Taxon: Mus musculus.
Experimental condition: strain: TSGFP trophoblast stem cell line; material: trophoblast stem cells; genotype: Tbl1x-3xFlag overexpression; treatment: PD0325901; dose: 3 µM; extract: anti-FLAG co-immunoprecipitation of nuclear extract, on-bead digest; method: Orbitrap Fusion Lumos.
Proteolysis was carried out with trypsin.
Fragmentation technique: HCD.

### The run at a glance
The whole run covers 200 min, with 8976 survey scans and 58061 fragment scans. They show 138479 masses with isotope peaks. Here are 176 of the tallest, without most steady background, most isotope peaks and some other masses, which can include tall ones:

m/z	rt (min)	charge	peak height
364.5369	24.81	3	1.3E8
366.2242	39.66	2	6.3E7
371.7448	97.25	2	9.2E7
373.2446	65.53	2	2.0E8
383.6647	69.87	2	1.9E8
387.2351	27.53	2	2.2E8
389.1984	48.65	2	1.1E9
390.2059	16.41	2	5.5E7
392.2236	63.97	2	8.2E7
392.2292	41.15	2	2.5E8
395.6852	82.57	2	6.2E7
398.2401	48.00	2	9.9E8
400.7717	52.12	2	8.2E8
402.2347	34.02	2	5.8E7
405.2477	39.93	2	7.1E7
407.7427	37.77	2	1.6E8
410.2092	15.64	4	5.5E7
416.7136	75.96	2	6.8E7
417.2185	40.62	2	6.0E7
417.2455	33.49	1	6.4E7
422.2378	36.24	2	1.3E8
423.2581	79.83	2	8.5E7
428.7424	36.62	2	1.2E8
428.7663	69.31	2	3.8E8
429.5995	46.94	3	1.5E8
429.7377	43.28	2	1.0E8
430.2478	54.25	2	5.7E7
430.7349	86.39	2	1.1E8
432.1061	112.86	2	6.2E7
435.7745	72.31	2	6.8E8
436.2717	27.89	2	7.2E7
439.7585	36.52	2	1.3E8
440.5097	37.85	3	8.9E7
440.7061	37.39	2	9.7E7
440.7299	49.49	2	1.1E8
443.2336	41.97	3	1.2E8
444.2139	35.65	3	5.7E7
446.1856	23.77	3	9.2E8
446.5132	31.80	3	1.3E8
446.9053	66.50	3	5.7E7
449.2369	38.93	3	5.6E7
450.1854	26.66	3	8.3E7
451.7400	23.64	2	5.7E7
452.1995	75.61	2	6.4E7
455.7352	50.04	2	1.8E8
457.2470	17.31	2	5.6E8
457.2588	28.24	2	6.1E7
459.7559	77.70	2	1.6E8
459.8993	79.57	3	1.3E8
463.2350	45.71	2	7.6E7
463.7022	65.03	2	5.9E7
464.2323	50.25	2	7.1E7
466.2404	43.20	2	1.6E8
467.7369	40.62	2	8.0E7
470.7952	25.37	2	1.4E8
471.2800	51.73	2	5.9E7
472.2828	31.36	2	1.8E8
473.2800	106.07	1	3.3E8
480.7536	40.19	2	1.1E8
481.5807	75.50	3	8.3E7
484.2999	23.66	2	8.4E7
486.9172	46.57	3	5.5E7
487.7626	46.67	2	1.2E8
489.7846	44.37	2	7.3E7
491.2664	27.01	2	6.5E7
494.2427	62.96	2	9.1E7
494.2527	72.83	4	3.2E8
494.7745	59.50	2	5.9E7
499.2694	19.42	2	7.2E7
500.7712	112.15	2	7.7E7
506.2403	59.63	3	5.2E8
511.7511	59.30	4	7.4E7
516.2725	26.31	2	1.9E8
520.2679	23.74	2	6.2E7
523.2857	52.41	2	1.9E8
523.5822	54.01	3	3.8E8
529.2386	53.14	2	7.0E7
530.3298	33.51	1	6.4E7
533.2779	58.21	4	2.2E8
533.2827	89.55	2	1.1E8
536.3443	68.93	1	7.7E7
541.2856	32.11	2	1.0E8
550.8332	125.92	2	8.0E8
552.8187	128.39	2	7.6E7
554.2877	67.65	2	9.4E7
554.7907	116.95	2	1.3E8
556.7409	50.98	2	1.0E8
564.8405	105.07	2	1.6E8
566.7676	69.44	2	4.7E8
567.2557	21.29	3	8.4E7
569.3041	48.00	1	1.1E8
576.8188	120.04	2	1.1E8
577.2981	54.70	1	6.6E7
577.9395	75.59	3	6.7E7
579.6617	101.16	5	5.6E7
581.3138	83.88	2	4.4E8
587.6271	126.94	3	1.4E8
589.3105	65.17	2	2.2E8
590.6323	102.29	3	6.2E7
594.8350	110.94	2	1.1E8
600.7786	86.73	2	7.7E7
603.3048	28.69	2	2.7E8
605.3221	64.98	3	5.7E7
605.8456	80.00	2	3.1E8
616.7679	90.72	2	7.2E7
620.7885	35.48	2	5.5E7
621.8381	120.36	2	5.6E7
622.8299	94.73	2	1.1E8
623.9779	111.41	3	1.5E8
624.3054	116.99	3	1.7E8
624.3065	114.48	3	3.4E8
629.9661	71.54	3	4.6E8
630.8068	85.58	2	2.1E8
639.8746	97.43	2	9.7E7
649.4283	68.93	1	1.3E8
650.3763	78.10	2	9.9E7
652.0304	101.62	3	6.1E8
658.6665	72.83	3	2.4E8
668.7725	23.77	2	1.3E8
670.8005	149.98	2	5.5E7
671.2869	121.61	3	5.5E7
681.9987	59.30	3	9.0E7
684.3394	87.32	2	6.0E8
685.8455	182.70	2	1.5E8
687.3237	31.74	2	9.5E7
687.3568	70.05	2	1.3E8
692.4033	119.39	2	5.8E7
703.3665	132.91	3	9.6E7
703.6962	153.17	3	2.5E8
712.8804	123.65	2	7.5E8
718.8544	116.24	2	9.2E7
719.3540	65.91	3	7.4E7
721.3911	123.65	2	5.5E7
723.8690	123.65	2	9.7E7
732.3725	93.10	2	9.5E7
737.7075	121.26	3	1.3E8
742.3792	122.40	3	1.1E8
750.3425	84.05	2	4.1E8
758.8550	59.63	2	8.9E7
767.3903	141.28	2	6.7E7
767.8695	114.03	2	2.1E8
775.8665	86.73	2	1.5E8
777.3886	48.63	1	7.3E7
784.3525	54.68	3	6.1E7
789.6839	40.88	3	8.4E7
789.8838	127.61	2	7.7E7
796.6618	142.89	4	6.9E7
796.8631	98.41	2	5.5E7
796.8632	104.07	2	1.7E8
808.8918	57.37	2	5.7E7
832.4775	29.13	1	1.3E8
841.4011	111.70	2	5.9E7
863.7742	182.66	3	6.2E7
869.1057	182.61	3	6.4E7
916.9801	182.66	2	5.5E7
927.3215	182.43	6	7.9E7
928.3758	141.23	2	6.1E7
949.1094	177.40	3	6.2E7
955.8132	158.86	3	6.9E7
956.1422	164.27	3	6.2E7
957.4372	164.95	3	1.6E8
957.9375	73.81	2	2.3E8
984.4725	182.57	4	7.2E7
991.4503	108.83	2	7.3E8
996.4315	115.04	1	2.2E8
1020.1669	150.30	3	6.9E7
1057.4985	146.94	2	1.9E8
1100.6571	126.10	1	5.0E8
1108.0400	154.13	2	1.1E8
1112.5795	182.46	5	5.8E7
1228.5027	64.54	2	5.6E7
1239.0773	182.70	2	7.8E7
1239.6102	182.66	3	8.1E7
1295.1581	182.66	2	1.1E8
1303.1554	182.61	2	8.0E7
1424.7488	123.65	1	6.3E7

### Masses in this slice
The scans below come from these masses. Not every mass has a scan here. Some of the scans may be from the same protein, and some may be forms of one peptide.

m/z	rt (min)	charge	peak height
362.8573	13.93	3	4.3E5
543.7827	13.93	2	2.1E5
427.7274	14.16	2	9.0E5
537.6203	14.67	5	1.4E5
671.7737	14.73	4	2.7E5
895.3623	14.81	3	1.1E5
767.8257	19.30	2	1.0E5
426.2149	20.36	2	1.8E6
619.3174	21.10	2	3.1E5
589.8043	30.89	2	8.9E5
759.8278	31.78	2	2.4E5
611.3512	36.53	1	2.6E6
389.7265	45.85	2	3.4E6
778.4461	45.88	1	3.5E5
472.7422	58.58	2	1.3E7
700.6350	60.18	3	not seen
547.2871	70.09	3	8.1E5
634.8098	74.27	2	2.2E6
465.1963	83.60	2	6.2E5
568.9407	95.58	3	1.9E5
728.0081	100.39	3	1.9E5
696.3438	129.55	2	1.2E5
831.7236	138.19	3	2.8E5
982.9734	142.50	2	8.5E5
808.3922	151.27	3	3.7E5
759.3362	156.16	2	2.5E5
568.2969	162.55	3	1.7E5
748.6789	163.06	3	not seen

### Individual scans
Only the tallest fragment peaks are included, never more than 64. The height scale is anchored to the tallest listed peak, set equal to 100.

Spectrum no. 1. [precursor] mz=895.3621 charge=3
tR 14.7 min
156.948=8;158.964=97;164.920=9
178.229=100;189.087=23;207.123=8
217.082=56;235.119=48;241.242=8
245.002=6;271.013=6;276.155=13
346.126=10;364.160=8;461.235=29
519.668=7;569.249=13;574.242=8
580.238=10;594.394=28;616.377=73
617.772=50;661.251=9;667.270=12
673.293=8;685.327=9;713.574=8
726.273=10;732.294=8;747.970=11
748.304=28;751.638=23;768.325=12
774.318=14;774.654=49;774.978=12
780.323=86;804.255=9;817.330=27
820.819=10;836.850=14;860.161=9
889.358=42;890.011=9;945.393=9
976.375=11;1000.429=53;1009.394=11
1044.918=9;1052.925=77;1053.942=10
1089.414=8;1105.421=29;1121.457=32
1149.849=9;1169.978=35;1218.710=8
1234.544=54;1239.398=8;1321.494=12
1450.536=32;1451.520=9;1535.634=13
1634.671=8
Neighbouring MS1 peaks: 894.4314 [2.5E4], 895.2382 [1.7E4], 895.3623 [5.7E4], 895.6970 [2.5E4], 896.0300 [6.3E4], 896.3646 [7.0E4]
Potential peptides:
* SEEPHSEESHGDEPHGEESHGQEK	high, 99%
Matched peaks: {"a2": 189.087, "internal-PH-CO": 207.123, "b2": 217.082, "internal-PH": 235.119, "y2": 276.155, "b3": 346.126, "internal-EPH": 364.160, "y4": 461.235, "y10++": 569.249, "b5": 580.238, "y11++": 617.772, "b12++": 661.251, "b6": 667.270, "y12-H2O++": 673.293, "y6": 685.327, "y14++": 768.325, "y21+++": 780.323, "y15++": 836.850, "prec-H2O+++": 889.358, "y9": 1000.429, "y19++": 1052.925, "y20++": 1121.457, "y21++": 1169.978, "y11": 1234.544, "b12": 1321.494, "b13": 1450.536, "y14": 1535.634}

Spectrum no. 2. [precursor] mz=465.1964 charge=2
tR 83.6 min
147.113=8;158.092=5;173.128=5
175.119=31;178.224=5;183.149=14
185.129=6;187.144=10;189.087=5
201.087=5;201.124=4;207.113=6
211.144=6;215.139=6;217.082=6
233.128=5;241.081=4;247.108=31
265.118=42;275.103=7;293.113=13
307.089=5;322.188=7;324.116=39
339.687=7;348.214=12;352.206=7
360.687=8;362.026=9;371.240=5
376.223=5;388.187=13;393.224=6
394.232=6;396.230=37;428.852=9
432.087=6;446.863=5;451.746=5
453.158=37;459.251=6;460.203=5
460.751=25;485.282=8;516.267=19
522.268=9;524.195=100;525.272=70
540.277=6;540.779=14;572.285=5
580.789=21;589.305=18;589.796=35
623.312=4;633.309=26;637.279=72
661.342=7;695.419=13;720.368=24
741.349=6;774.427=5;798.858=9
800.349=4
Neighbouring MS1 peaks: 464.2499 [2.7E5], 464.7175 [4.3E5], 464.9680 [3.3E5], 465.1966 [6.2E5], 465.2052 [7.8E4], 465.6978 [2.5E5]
Potential peptides:
* EYLAEC[Methylthio]R	high, 99%
Matched peaks: {"y1-NH3": 158.092, "y1": 175.119, "a2": 265.118, "b2-H2O": 275.103, "b2": 293.113, "y2-NH3": 307.089, "y2": 324.116, "b3-H2O": 388.187, "y3": 453.158, "y4": 524.195, "y5": 637.279, "y6": 800.349}

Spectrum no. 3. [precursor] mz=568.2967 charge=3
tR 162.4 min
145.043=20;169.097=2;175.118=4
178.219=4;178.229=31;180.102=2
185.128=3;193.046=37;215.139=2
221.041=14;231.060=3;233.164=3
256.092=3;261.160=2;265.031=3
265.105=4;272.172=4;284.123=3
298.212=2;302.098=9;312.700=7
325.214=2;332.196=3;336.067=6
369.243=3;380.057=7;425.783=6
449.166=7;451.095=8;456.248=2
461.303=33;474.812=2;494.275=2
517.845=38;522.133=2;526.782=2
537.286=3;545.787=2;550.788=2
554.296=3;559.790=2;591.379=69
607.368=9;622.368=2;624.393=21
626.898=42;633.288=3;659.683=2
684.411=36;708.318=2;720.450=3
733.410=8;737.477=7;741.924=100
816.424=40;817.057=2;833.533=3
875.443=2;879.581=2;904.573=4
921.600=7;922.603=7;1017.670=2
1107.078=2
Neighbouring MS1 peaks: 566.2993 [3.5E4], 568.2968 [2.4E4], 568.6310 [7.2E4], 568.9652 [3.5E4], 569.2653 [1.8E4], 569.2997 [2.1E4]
Potential peptides:
* AC[Methylthio]DDAFIALLPVRPR	high, 99%
Matched peaks: {"y1": 175.118, "internal-IA": 185.128, "a2": 193.046, "b2": 221.041, "internal-DD": 231.060, "internal-FI-CO": 233.164, "internal-FI": 261.160, "internal-C[Methylthio]D": 265.031, "y2": 272.172, "internal-IAL": 298.212, "internal-DDA": 302.098, "y5++": 312.700, "internal-AFI": 332.196, "b3": 336.067, "y6++": 369.243, "internal-C[Methylthio]DD": 380.057, "y7++": 425.783, "internal-DDAF": 449.166, "b4": 451.095, "y8++": 461.303, "y9++": 517.845, "b5": 522.133, "y10++": 591.379, "y5-NH3": 607.368, "y5": 624.393, "y11++": 626.898, "y12++": 684.411, "y6-NH3": 720.450, "y13-NH3++": 733.410, "y6": 737.477, "y13++": 741.924, "y14++": 816.424, "y7-NH3": 833.533, "y8-NH3": 904.573, "y8": 921.600, "y8 isotope": 922.603}

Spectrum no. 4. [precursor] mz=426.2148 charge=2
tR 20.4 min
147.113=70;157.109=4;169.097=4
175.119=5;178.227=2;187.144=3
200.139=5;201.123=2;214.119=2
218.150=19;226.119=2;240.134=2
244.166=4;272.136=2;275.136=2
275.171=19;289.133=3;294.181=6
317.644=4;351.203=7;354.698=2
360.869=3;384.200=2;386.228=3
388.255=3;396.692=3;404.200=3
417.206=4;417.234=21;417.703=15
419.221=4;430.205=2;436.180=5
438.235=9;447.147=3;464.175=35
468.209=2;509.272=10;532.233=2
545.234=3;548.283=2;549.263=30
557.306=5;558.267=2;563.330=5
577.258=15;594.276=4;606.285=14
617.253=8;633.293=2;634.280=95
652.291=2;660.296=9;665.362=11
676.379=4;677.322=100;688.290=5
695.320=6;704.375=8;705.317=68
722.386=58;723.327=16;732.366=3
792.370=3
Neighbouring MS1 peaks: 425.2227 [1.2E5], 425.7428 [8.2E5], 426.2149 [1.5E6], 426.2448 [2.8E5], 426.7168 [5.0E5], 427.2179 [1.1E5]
Potential peptides:
* RTGC[Methylthio]IGAK	high, 99%
Matched peaks: {"y1": 147.113, "y2-H2O": 200.139, "y2-NH3": 201.123, "y2": 218.150, "y3": 275.171, "b5++": 289.133, "b6++": 317.644, "y4": 388.255, "prec-H2O++": 417.206, "prec-NH3++": 417.703, "a4": 436.180, "b4-NH3": 447.147, "b4": 464.175, "a5": 549.263, "b5": 577.258, "y6": 594.276, "a6": 606.285, "b6-NH3": 617.253, "b6": 634.280, "a7": 677.322, "b7-NH3": 688.290, "y7": 695.320, "b7": 705.317}

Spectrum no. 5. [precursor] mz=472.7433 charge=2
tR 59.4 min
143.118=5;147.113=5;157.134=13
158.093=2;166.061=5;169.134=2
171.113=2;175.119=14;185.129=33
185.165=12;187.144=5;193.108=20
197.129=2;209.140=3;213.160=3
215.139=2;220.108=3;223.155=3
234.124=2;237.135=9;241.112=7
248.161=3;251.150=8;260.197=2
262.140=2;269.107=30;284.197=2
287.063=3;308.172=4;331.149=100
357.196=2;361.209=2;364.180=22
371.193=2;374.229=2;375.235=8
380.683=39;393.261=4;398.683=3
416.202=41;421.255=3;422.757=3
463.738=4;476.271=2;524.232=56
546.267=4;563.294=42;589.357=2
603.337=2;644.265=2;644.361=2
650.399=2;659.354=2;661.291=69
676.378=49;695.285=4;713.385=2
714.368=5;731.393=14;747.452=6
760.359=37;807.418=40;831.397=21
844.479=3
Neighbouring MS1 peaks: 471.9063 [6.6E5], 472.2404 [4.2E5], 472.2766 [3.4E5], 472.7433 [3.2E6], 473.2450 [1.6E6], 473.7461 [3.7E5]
Potential peptides:
* IAVHC[Methylthio]TVR	high, 99%
Matched peaks: {"internal-AV-CO": 143.118, "a2": 157.134, "y1-NH3": 158.093, "internal-AV": 171.113, "y1": 175.119, "b2": 185.129, "internal-VH-CO": 209.140, "internal-VH": 237.135, "b3": 284.197, "internal-HC[Methylthio]": 287.063, "internal-AVH": 308.172, "y5++": 331.149, "y3": 375.235, "y6++": 380.683, "a4": 393.261, "y7++": 416.202, "b4": 421.255, "prec-H2O++": 463.738, "y4": 524.232, "y5-NH3": 644.265, "y5": 661.291, "y6": 760.359, "y7": 831.397}
Another precursor seems to contribute: VIQEIVDK (2+, m/z 472.28): y1 147.113, b2 213.160, y2 262.140, y3 361.209, y5 603.337, y6 731.393, y7 844.479

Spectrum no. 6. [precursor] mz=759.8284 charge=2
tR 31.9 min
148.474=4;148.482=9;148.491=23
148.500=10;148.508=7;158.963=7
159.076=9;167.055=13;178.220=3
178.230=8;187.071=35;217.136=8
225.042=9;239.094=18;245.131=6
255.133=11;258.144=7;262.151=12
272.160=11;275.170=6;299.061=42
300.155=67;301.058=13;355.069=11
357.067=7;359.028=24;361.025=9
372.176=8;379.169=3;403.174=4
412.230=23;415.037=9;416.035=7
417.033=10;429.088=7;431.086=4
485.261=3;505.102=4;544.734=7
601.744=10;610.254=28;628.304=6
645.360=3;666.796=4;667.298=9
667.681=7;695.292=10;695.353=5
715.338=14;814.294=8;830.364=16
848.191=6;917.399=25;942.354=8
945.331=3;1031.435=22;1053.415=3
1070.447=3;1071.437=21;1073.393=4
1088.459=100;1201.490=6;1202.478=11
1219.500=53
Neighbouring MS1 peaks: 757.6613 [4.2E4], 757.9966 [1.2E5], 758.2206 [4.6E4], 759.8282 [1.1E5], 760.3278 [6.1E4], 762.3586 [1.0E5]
Potential peptides:
* DALMGNSDSSEHQK	high, 99%
Matched peaks: {"a2": 159.076, "b2": 187.071, "internal-LM-CO": 217.136, "internal-LM": 245.131, "y2-NH3": 258.144, "a3": 272.160, "y2": 275.170, "b3": 300.155, "y3": 412.230, "y10++": 544.734, "y11-NH3++": 601.744, "y11++": 610.254, "y5": 628.304, "y12++": 666.796, "y6": 715.338, "y7": 830.364, "y8": 917.399, "y9": 1031.435, "y10-H2O": 1070.447, "y10-NH3": 1071.437, "y10": 1088.459, "y11-H2O": 1201.490, "y11-NH3": 1202.478, "y11": 1219.500}

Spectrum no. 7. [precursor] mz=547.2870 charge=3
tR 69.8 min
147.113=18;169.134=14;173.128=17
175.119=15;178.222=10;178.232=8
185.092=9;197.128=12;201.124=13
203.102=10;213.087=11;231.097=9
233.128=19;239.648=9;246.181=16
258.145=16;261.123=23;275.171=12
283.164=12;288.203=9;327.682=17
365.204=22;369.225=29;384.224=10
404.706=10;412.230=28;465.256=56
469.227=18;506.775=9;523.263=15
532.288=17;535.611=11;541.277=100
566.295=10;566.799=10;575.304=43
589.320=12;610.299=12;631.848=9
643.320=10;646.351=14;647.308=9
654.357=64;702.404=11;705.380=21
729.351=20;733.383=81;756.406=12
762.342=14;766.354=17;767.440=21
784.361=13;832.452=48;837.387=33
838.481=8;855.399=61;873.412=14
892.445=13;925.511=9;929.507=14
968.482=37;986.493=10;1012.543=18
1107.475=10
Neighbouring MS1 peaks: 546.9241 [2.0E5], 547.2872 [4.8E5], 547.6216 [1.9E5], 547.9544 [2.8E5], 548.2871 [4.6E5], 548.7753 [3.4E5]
Potential peptides:
* ETFLHSSALIEHQK	high, 99%
Matched peaks: {"y1": 147.113, "a2": 203.102, "b2-H2O": 213.087, "b2": 231.097, "y2-NH3": 258.145, "y2": 275.171, "y5++": 327.682, "y6++": 384.224, "y3": 412.230, "y9++": 506.775, "y4-H2O": 523.263, "y4": 541.277, "y10-H2O++": 566.295, "y10-H2O++ isotope": 566.799, "y10++": 575.304, "b5-H2O": 610.299, "y11++": 631.848, "y5": 654.357, "y12++": 705.380, "y6": 767.440, "b7-H2O": 784.361, "y7": 838.481, "b8-H2O": 855.399, "b8": 873.412, "y8": 925.511, "b9-H2O": 968.482, "b9": 986.493, "y9": 1012.543}

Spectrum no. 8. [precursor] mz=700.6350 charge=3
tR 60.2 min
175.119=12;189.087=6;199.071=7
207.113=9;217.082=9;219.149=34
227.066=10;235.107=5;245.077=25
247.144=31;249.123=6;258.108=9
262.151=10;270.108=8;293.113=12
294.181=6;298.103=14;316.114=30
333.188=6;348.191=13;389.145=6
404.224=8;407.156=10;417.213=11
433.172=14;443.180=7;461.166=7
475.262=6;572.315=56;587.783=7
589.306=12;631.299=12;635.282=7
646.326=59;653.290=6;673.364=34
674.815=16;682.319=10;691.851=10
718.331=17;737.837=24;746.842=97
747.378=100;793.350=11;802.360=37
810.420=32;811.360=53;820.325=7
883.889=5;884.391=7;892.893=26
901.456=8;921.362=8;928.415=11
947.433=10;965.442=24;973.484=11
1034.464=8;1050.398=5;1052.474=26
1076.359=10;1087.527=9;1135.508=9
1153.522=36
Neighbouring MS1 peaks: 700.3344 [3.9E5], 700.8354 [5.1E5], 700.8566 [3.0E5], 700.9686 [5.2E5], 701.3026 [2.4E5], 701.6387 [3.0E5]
Potential peptides:
* EDAYEGSSSSNYHTPNVSR	high, 99%
Matched peaks: {"y1": 175.119, "internal-AY-CO": 207.113, "a2": 217.082, "b2-H2O": 227.066, "internal-AY": 235.107, "b2": 245.077, "y2": 262.151, "internal-YE": 293.113, "b3-H2O": 298.103, "b3": 316.114, "b4-H2O": 461.166, "y4": 475.262, "y5": 572.315, "y10++": 587.783, "y11++": 631.299, "y6": 673.364, "y12++": 674.815, "y13++": 718.331, "y14-H2O++": 737.837, "y14++": 746.842, "y15-H2O++": 802.360, "y7": 810.420, "y15++": 811.360, "y16-H2O++": 883.889, "y16-H2O++ isotope": 884.391, "y16++": 892.893, "y17++": 928.415, "y8": 973.484, "y9": 1087.527}

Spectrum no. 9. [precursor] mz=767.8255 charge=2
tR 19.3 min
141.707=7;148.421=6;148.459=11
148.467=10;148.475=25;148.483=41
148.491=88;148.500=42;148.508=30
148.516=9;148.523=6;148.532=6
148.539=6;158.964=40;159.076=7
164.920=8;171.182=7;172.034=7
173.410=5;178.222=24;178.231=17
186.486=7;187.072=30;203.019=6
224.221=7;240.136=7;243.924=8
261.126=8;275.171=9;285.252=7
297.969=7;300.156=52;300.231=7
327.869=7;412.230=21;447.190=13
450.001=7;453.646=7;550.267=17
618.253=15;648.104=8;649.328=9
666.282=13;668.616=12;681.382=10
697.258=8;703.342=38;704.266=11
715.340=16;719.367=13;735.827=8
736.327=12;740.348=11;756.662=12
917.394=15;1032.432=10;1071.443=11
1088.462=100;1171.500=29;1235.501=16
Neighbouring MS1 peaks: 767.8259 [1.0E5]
Against scan 6, the neutral mass is about 15.99 Da heavier. Recurring here: scan 6's b2, b3, y2, y3, y6, y8 and y10. Shifted by that mass: scan 6's y11 to 1235.501.
Potential peptides:
* DALM[Oxidation]GNSDSSEHQK	high, 99%
Matched peaks: {"a2": 159.076, "b2": 187.072, "y2": 275.171, "b3": 300.156, "y3": 412.230, "b4": 447.190, "b6": 618.253, "y12-NH3++": 666.282, "y6": 715.340, "prec-CH4SO++": 735.827, "prec-CH4SO++ isotope": 736.327, "y8": 917.394, "y10-NH3": 1071.443, "y10": 1088.462, "y11-CH4SO": 1171.500, "y11": 1235.501}

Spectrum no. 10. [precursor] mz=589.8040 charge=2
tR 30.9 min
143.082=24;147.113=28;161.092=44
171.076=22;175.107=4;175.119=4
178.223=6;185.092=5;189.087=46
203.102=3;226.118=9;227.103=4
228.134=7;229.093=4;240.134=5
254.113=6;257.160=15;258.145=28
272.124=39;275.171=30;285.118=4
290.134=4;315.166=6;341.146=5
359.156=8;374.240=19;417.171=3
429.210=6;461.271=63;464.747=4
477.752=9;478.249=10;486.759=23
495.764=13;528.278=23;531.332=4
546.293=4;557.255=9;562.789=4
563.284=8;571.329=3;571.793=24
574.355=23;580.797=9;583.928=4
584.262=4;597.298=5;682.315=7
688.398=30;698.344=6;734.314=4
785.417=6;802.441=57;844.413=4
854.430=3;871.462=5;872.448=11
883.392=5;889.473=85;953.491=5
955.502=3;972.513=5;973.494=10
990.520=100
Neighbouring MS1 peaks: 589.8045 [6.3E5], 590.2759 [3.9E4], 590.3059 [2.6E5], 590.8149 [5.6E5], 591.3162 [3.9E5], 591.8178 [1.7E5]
Potential peptides:
* STTSNNLSVQK	high, 99%
Matched peaks: {"y1": 147.113, "a2": 161.092, "b2-H2O": 171.076, "internal-TT-CO": 175.107, "internal-TT-H2O": 185.092, "b2": 189.087, "internal-TT": 203.102, "internal-NL": 228.134, "internal-NN": 229.093, "y2-H2O": 257.160, "y2-NH3": 258.145, "b3-H2O": 272.124, "y2": 275.171, "b3": 290.134, "internal-NLS": 315.166, "b4-H2O": 359.156, "y3": 374.240, "internal-TSNN": 417.171, "internal-SNNL": 429.210, "y4": 461.271, "y9-H2O++": 486.759, "y9++": 495.764, "y10++": 546.293, "y5": 574.355, "prec-H2O++": 580.797, "y6": 688.398, "y7-NH3": 785.417, "y7": 802.441, "y8-H2O": 871.462, "y8-NH3": 872.448, "y8": 889.473, "y9-H2O": 972.513, "y9-NH3": 973.494, "y9": 990.520}

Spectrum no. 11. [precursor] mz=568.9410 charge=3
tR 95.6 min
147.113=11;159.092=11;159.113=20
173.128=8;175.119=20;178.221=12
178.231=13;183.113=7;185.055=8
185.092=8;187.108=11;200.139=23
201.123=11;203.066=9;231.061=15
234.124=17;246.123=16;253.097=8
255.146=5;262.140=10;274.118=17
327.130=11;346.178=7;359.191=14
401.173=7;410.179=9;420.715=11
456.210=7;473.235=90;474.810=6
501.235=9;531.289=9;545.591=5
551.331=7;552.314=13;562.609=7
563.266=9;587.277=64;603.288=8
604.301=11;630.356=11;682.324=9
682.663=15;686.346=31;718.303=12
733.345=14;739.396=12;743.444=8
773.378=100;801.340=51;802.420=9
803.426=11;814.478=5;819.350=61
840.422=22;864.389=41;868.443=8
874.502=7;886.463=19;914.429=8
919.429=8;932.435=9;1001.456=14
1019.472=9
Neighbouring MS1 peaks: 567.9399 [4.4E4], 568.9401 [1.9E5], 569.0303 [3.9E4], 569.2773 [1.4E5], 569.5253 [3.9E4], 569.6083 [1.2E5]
Potential peptides:
* DDDKPFTISVNPNDK	high, 99%
Matched peaks: {"y1": 147.113, "internal-SV-CO": 159.113, "internal-IS-CO": 173.128, "internal-IS-H2O": 183.113, "internal-SV": 187.108, "internal-IS": 201.123, "a2": 203.066, "b2": 231.061, "y2": 262.140, "internal-PND": 327.130, "internal-PFT": 346.178, "b7-H2O++": 401.173, "b7++": 410.179, "y4-NH3": 456.210, "y4": 473.235, "b9-H2O++": 501.235, "prec-NH3+++": 563.266, "y5": 587.277, "y6": 686.346, "b6": 718.303, "y7": 773.378, "b7-H2O": 801.340, "b7": 819.350, "y8": 886.463, "b8-H2O": 914.429, "b8": 932.435, "b9-H2O": 1001.456, "b9": 1019.472}

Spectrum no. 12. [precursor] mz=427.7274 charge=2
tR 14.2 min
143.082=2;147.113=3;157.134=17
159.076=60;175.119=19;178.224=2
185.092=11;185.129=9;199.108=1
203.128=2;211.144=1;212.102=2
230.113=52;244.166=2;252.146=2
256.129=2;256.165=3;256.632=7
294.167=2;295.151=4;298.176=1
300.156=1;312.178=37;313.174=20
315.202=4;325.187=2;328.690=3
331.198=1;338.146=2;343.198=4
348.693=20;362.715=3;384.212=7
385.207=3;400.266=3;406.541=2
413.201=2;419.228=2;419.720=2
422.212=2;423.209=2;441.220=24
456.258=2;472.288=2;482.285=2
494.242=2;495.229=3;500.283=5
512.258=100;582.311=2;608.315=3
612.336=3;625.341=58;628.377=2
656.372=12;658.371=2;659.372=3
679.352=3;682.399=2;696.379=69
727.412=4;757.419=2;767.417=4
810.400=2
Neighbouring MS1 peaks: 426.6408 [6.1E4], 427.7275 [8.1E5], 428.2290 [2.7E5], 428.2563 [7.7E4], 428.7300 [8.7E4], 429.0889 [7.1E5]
Potential peptides:
* SAALAEHR	high, 99%
Matched peaks: {"internal-AA": 143.082, "internal-AL-CO": 157.134, "b2": 159.076, "y1": 175.119, "internal-AL": 185.129, "b3-H2O": 212.102, "b3": 230.113, "internal-AAL": 256.165, "y4++": 256.632, "y2-H2O": 294.167, "y2-NH3": 295.151, "y2": 312.178, "y5++": 313.174, "a4": 315.202, "b4-H2O": 325.187, "internal-AEH": 338.146, "b4": 343.198, "y6++": 348.693, "y7++": 384.212, "internal-ALAE": 385.207, "y3-H2O": 423.209, "y3": 441.220, "y4-H2O": 494.242, "y4-NH3": 495.229, "y4": 512.258, "y5-NH3": 608.315, "y5": 625.341, "y6-NH3": 679.352, "y6": 696.379, "y7": 767.417}

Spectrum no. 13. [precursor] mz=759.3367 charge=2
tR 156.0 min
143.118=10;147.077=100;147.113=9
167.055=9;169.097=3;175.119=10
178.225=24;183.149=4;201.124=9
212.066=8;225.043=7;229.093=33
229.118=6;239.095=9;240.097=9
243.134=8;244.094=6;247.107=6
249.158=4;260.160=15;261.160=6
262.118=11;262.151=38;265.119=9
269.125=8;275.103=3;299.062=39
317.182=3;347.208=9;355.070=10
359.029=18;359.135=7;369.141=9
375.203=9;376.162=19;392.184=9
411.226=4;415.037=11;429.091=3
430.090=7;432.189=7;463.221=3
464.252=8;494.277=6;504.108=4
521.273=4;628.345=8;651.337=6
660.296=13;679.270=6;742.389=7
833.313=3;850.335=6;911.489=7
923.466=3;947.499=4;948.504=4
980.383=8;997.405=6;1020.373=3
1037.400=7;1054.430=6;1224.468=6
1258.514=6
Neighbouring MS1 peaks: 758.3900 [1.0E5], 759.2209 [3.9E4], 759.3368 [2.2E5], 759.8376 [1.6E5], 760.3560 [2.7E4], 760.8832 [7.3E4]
Potential peptides:
* NNFSDTGNFGFGIQ	high, 99%
Matched peaks: {"y1": 147.077, "b2-NH3": 212.066, "b2": 229.093, "y2-NH3": 243.134, "y2": 260.160, "internal-GFG": 262.118, "y3": 317.182, "b3-NH3": 359.135, "internal-GFGI": 375.203, "b3": 376.162, "y4": 464.252, "y5": 521.273, "b6": 679.270, "b8-NH3": 833.313, "b8": 850.335, "b9-NH3": 980.383, "b9": 997.405, "b10-NH3": 1037.400, "b10": 1054.430, "b12": 1258.514}

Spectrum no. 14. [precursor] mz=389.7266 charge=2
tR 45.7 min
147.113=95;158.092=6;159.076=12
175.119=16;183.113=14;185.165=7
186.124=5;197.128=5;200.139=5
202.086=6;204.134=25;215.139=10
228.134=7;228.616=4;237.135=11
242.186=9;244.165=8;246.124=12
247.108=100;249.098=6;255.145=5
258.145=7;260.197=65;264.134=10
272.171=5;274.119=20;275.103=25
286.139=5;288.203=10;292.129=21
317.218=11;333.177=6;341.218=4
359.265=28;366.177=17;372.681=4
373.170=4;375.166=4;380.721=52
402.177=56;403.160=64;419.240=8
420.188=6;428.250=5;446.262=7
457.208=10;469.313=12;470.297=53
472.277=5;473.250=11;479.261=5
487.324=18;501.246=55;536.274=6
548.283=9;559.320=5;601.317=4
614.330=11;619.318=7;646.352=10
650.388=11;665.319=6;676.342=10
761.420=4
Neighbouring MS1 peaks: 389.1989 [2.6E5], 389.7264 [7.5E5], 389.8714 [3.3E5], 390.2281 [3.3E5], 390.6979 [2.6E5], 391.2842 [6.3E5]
Potential peptides:
* QYAGVLK	fairly high, 95%
Matched peaks: {"y1": 147.113, "internal-AGV": 228.134, "y2-H2O": 242.186, "y5++": 244.165, "y2": 260.197, "a2": 264.134, "b2-H2O": 274.119, "b2-NH3": 275.103, "b2": 292.129, "internal-AGVL": 341.218, "y3": 359.265, "prec-H2O++": 380.721, "b4-H2O": 402.177, "b4-NH3": 403.160, "b4": 420.188, "y5-NH3": 470.297, "y5": 487.324, "b5-H2O": 501.246, "b6-H2O": 614.330, "y6": 650.388}

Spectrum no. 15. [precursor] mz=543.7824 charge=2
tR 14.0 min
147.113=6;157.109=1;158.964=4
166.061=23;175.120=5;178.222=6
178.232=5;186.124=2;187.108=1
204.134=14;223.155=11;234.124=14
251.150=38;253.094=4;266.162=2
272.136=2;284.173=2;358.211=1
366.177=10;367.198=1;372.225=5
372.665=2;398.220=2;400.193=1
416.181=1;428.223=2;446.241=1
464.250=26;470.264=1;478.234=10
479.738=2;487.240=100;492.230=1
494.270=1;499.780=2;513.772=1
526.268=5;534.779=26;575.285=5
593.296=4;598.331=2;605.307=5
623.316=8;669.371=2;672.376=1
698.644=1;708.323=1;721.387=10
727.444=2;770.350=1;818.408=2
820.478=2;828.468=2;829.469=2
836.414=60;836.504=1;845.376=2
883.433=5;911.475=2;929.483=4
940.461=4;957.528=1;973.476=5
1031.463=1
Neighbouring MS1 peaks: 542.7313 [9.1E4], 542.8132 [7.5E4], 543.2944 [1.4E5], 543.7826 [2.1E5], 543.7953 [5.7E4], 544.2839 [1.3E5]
Potential peptides:
* IHDKEPYGK	high, 99%
Matched peaks: {"y1": 147.113, "y2-H2O": 186.124, "y2-NH3": 187.108, "y2": 204.134, "a2": 223.155, "b2": 251.150, "internal-HD": 253.094, "b3": 366.177, "y3": 367.198, "y4-H2O": 446.241, "y4": 464.250, "y8-H2O++": 478.234, "y8++": 487.240, "b4": 494.270, "prec-H2O++": 534.779, "y5-H2O": 575.285, "y5": 593.296, "b5-H2O": 605.307, "b5": 623.316, "y6": 721.387, "y7-H2O": 818.408, "y7": 836.414, "b7": 883.433, "y8": 973.476}
Another precursor seems to contribute: RQEAIAQNR (2+, m/z 543.29): y1 175.120, b5 598.331, b6 669.371, y6 672.376, b8 911.475, y8 929.483

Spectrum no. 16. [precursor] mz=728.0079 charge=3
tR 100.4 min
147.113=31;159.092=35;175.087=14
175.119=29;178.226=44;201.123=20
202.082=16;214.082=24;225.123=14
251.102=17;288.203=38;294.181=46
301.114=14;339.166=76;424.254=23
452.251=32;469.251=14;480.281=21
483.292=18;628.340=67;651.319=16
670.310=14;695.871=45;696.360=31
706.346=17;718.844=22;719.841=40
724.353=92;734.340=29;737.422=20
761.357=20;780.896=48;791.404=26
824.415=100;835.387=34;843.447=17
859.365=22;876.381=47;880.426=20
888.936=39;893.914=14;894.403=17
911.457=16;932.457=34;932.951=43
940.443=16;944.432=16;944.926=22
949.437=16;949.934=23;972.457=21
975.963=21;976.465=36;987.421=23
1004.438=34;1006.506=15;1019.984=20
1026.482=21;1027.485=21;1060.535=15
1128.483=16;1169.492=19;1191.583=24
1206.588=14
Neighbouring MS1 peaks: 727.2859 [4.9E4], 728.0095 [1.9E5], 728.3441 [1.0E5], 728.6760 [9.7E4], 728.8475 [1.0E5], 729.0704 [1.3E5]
Potential peptides:
* GSSSSESLGAQMDHAGTVSVFK	high, 99%
Matched peaks: {"y1": 147.113, "b3-H2O": 214.082, "y2": 294.181, "b4-H2O": 301.114, "y4": 480.281, "y12-H2O++": 651.319, "y14++": 724.353, "y7": 737.422, "y15++": 780.896, "y16++": 824.415, "y17-NH3++": 880.426, "y17++": 888.936, "y18++": 932.457, "y18++ isotope": 932.951, "b20++": 944.926, "y19++": 975.963, "y19++ isotope": 976.465, "y10": 1060.535, "y11": 1191.583}

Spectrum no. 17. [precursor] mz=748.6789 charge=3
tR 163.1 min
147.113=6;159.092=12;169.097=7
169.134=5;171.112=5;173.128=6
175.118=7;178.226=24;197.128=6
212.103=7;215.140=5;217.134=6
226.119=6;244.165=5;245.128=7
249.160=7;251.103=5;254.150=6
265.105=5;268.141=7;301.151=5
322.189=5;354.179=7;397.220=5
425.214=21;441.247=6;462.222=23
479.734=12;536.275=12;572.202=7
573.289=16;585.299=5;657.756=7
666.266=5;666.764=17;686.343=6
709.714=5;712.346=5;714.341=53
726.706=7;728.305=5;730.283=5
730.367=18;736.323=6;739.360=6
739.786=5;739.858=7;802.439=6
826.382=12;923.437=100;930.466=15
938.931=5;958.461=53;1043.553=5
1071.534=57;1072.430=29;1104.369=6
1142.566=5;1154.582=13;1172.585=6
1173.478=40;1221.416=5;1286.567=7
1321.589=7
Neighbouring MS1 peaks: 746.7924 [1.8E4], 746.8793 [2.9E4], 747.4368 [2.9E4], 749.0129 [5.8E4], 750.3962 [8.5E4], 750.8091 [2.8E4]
Potential peptides:
* ERELGEPFLTC[Methylthio]PNFNEFR	high, 99%
Matched peaks: {"internal-LG": 171.112, "y1": 175.118, "internal-LT-H2O": 197.128, "internal-PN": 212.103, "internal-LT": 215.140, "internal-PF-CO": 217.134, "y3++": 226.119, "internal-PF": 245.128, "b2-H2O": 268.141, "y2": 322.189, "y7++": 462.222, "b8++": 479.734, "b9++": 536.275, "b5": 585.299, "a6": 686.343, "y5": 712.346, "b6": 714.341, "y6": 826.382, "y7": 923.437, "a8": 930.466, "b8": 958.461, "a9": 1043.553, "b9": 1071.534, "y8": 1072.430, "b10-H2O": 1154.582, "b10": 1172.585, "y9": 1173.478, "y10": 1286.567, "b11": 1321.589}

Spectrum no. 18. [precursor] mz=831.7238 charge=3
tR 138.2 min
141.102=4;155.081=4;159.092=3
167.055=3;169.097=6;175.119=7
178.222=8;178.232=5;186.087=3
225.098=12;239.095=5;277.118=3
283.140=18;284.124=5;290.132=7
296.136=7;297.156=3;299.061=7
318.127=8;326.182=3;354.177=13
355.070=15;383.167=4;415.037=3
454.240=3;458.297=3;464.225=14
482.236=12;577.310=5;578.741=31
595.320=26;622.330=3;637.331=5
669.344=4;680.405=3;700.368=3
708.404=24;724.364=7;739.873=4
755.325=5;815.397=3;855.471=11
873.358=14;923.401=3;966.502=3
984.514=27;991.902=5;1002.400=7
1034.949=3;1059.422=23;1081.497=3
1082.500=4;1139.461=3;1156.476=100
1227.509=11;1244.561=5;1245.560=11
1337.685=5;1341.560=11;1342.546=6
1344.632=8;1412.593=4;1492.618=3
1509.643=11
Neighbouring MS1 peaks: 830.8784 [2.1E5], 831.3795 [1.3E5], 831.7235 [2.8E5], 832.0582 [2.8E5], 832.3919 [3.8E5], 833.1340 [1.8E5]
Potential peptides:
* SHASVIIFEPANAPGEC[Methylthio]SGYIER	high, 99%
Matched peaks: {"internal-PA-CO": 141.102, "internal-PG": 155.081, "internal-PA": 169.097, "y1": 175.119, "internal-AN": 186.087, "b2": 225.098, "internal-FE": 277.118, "internal-PAN": 283.140, "internal-PGE": 284.124, "b3": 296.136, "internal-PANA": 354.177, "b4": 383.167, "a5": 454.240, "b5-H2O": 464.225, "b5": 482.236, "b6-H2O": 577.310, "y10++": 578.741, "b6": 595.320, "y5": 637.331, "b13++": 669.344, "a7": 680.405, "b7": 708.404, "y6": 724.364, "y14++": 755.325, "b8": 855.471, "y7": 873.358, "b9-H2O": 966.502, "b9": 984.514, "y8": 1002.400, "y9": 1059.422, "y10": 1156.476, "y11": 1227.509, "b13": 1337.685, "y12": 1341.560, "y13": 1412.593, "y14-NH3": 1492.618, "y14": 1509.643}

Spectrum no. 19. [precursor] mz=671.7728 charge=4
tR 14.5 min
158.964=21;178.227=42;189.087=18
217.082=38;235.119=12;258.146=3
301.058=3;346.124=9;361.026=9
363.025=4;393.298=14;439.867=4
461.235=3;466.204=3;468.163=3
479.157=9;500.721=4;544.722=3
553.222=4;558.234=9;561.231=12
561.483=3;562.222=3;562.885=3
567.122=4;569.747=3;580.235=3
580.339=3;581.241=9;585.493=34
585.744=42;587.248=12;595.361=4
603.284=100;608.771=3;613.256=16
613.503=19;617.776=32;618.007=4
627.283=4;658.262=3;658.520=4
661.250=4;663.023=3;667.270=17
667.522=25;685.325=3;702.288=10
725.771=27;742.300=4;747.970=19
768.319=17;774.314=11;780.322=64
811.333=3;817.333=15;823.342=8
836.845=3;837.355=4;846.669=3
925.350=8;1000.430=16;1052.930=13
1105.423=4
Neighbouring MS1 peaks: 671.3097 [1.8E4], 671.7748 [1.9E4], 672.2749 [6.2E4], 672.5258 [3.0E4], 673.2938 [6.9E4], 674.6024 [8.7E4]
Same neutral mass as scan 1, in a different charge state and at about the same time. Shared peaks include scan 1's y4, y6, y9, y11++, y14++, y15++, y19++ and y21+++.
Potential peptides:
* SEEPHSEESHGDEPHGEESHGQEK	high, 99%
Matched peaks: {"a2": 189.087, "b2": 217.082, "internal-PH": 235.119, "y2-H2O": 258.146, "b3": 346.124, "y4": 461.235, "y9++": 500.721, "y15+++": 558.234, "b15+++": 562.222, "b5": 580.235, "y21++++": 585.493, "y21++++ isotope": 585.744, "y16+++": 587.248, "y11-H2O++": 608.771, "y11++": 617.776, "b12++": 661.250, "b6": 667.270, "prec-NH3++++": 667.522, "y6": 685.325, "y19+++": 702.288, "b13++": 725.771, "y20+++": 747.970, "y14++": 768.319, "y21+++": 780.322, "y22+++": 823.342, "y15++": 836.845, "b23+++": 846.669, "b8": 925.350, "y9": 1000.430, "y19++": 1052.930}

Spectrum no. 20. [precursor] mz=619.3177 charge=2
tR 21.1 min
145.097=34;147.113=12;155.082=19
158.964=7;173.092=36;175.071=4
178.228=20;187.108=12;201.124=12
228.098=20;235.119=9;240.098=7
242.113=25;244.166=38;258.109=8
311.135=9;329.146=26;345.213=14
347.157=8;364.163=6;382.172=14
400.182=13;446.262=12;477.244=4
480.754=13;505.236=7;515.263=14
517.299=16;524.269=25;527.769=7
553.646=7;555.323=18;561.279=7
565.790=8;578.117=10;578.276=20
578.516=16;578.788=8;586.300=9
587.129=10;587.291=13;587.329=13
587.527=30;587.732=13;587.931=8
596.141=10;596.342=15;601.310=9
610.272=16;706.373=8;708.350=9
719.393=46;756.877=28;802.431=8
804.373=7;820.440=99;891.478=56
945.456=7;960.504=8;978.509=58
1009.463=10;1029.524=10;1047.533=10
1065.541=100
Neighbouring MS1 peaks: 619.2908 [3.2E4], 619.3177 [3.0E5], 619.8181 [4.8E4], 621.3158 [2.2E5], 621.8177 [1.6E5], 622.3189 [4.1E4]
Potential peptides:
* ATSSATTTATTPK	high, 99%
Matched peaks: {"a2": 145.097, "y1": 147.113, "b2-H2O": 155.082, "b2": 173.092, "internal-SS": 175.071, "b3-H2O": 242.113, "y2": 244.166, "b4-H2O": 329.146, "y3": 345.213, "b4": 347.157, "b5-H2O": 400.182, "y4": 446.262, "y10-H2O++": 480.754, "y5": 517.299, "y11-H2O++": 524.269, "y7": 719.393, "y8-H2O": 802.431, "y8": 820.440, "y9": 891.478, "y10-H2O": 960.504, "y10": 978.509, "y11-H2O": 1047.533, "y11": 1065.541}

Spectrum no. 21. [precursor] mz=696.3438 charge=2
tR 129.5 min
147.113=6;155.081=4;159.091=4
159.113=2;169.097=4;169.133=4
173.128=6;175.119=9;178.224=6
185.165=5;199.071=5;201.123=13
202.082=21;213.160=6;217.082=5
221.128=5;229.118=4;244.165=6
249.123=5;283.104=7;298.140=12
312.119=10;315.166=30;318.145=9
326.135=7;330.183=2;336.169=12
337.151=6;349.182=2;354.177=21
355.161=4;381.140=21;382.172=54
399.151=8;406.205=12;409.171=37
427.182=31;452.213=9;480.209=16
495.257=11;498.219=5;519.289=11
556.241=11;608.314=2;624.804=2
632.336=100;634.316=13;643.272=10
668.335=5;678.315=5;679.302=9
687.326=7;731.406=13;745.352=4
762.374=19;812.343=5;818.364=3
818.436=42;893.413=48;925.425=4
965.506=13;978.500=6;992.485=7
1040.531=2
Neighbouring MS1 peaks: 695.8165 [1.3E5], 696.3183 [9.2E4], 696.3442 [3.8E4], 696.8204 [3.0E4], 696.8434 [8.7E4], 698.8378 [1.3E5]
Potential peptides:
* [Gln->pyro-Glu]-QDVTFSVPSSSVR	high, 99%
Matched peaks: {"y1": 175.119, "a2": 199.071, "a3": 298.140, "b3": 326.135, "b4-H2O": 409.171, "b4": 427.182, "b5-H2O": 556.241, "y6": 632.336, "b6-H2O": 643.272, "y7": 731.406, "y8": 818.436, "y9": 965.506}

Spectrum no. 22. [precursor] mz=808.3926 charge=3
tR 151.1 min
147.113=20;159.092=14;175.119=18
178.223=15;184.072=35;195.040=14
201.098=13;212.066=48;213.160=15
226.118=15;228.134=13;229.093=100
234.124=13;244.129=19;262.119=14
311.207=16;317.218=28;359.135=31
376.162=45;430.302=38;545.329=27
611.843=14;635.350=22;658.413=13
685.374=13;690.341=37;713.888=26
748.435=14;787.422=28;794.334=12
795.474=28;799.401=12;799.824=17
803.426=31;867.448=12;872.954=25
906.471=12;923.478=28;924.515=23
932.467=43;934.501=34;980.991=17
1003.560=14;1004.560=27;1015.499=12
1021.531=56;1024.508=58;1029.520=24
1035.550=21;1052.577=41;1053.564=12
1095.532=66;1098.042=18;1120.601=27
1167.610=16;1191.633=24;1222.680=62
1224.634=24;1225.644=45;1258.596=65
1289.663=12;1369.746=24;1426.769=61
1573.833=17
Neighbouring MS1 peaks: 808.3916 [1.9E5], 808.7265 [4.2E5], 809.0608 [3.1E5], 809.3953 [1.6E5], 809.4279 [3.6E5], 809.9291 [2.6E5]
Against scan 13, the neutral mass is about 905.50 Da heavier. Recurring here: scan 13's b2 and b3. Moved by the same mass: scan 13's y1 to 1052.577 (y9 here), y3 to 1222.680 (y11 here), y4 to 1369.746 (y12 here), y5 to 1426.769 (y13 here).
Potential peptides:
* NNFSDTGNFGFGIQEHIDLGIK	high, 99%
Matched peaks: {"y1": 147.113, "a2": 201.098, "b2-NH3": 212.066, "b2": 229.093, "internal-NF-CO": 234.124, "internal-NF": 262.119, "y3": 317.218, "b3-NH3": 359.135, "b3": 376.162, "y4": 430.302, "y5": 545.329, "y11++": 611.843, "y6": 658.413, "y12++": 685.374, "y13++": 713.888, "y14++": 787.422, "y7": 795.474, "y16++": 872.954, "y17++": 923.478, "y8": 924.515, "y18++": 980.991, "y19-H2O++": 1015.499, "y19++": 1024.508, "y9-NH3": 1035.550, "y9": 1052.577, "y20++": 1098.042, "y11": 1222.680, "y12": 1369.746, "y13": 1426.769, "y14": 1573.833}

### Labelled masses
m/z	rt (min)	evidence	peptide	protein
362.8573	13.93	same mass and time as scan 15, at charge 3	IHDKEPYGK	Peg3
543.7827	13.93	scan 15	IHDKEPYGK	Peg3
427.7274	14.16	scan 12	SAALAEHR	Peg3
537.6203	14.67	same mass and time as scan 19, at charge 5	SEEPHSEESHGDEPHGEESHGQEK	Peg3
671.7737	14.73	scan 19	SEEPHSEESHGDEPHGEESHGQEK	Peg3
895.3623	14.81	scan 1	SEEPHSEESHGDEPHGEESHGQEK	Peg3
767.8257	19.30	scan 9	DALM[Oxidation]GNSDSSEHQK	Peg3
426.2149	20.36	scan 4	RTGC[Methylthio]IGAK	Rpl11
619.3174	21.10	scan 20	ATSSATTTATTPK	a variant or close relative of Uncharacterized protein C19orf47 homolog (Q8R3Y5)
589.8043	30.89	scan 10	STTSNNLSVQK	Peg3
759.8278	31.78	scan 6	DALMGNSDSSEHQK	Peg3
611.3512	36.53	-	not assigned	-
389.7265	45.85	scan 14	QYAGVLK	Uncharacterized protein C19orf47 homolog (Q8R3Y5)
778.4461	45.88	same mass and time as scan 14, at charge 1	QYAGVLK	Uncharacterized protein C19orf47 homolog (Q8R3Y5)
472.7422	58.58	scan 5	IAVHC[Methylthio]TVR	Rpl11
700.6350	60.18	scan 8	EDAYEGSSSSNYHTPNVSR	Peg3
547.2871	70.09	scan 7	ETFLHSSALIEHQK	Peg3
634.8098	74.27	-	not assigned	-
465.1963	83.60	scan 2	EYLAEC[Methylthio]R	Peg3
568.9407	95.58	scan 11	DDDKPFTISVNPNDK	Peg3
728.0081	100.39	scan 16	GSSSSESLGAQMDHAGTVSVFK	Uncharacterized protein C19orf47 homolog (Q8R3Y5)
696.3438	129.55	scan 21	[Gln->pyro-Glu]-QDVTFSVPSSSVR	Peg3
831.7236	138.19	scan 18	SHASVIIFEPANAPGEC[Methylthio]SGYIER	Peg3
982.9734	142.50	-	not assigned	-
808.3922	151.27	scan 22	NNFSDTGNFGFGIQEHIDLGIK	Rpl11
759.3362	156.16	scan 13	NNFSDTGNFGFGIQ	Rpl11
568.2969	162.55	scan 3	AC[Methylthio]DDAFIALLPVRPR	Peg3
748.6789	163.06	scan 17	ERELGEPFLTC[Methylthio]PNFNEFR	Peg3

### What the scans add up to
- Scans 1, 2, 3, 6, 7, 8, 9, 10, 11, 12, 15, 17, 18, 19 and 21: 13 peptides of Paternally-expressed gene 3 protein (Peg3, Q3URU2). These scans cover residues 390-397, 403-409, 443-456, 494-511, 584-597, 631-645, 765-783, 798-810, 920-930, 952-960, 1044-1067, 1179-1193 and 1509-1531 of its 1571 residues.
- Scans 4, 5, 13 and 22: 4 peptides of Large ribosomal subunit protein uL5 (Rpl11, Q9CXW4). These scans cover residues 68-75, 97-118 and 147-154 of its 178 residues.
- Scans 14, 16 and 20: 3 peptides of Uncharacterized protein C19orf47 homolog (Q8R3Y5) or of its close relatives.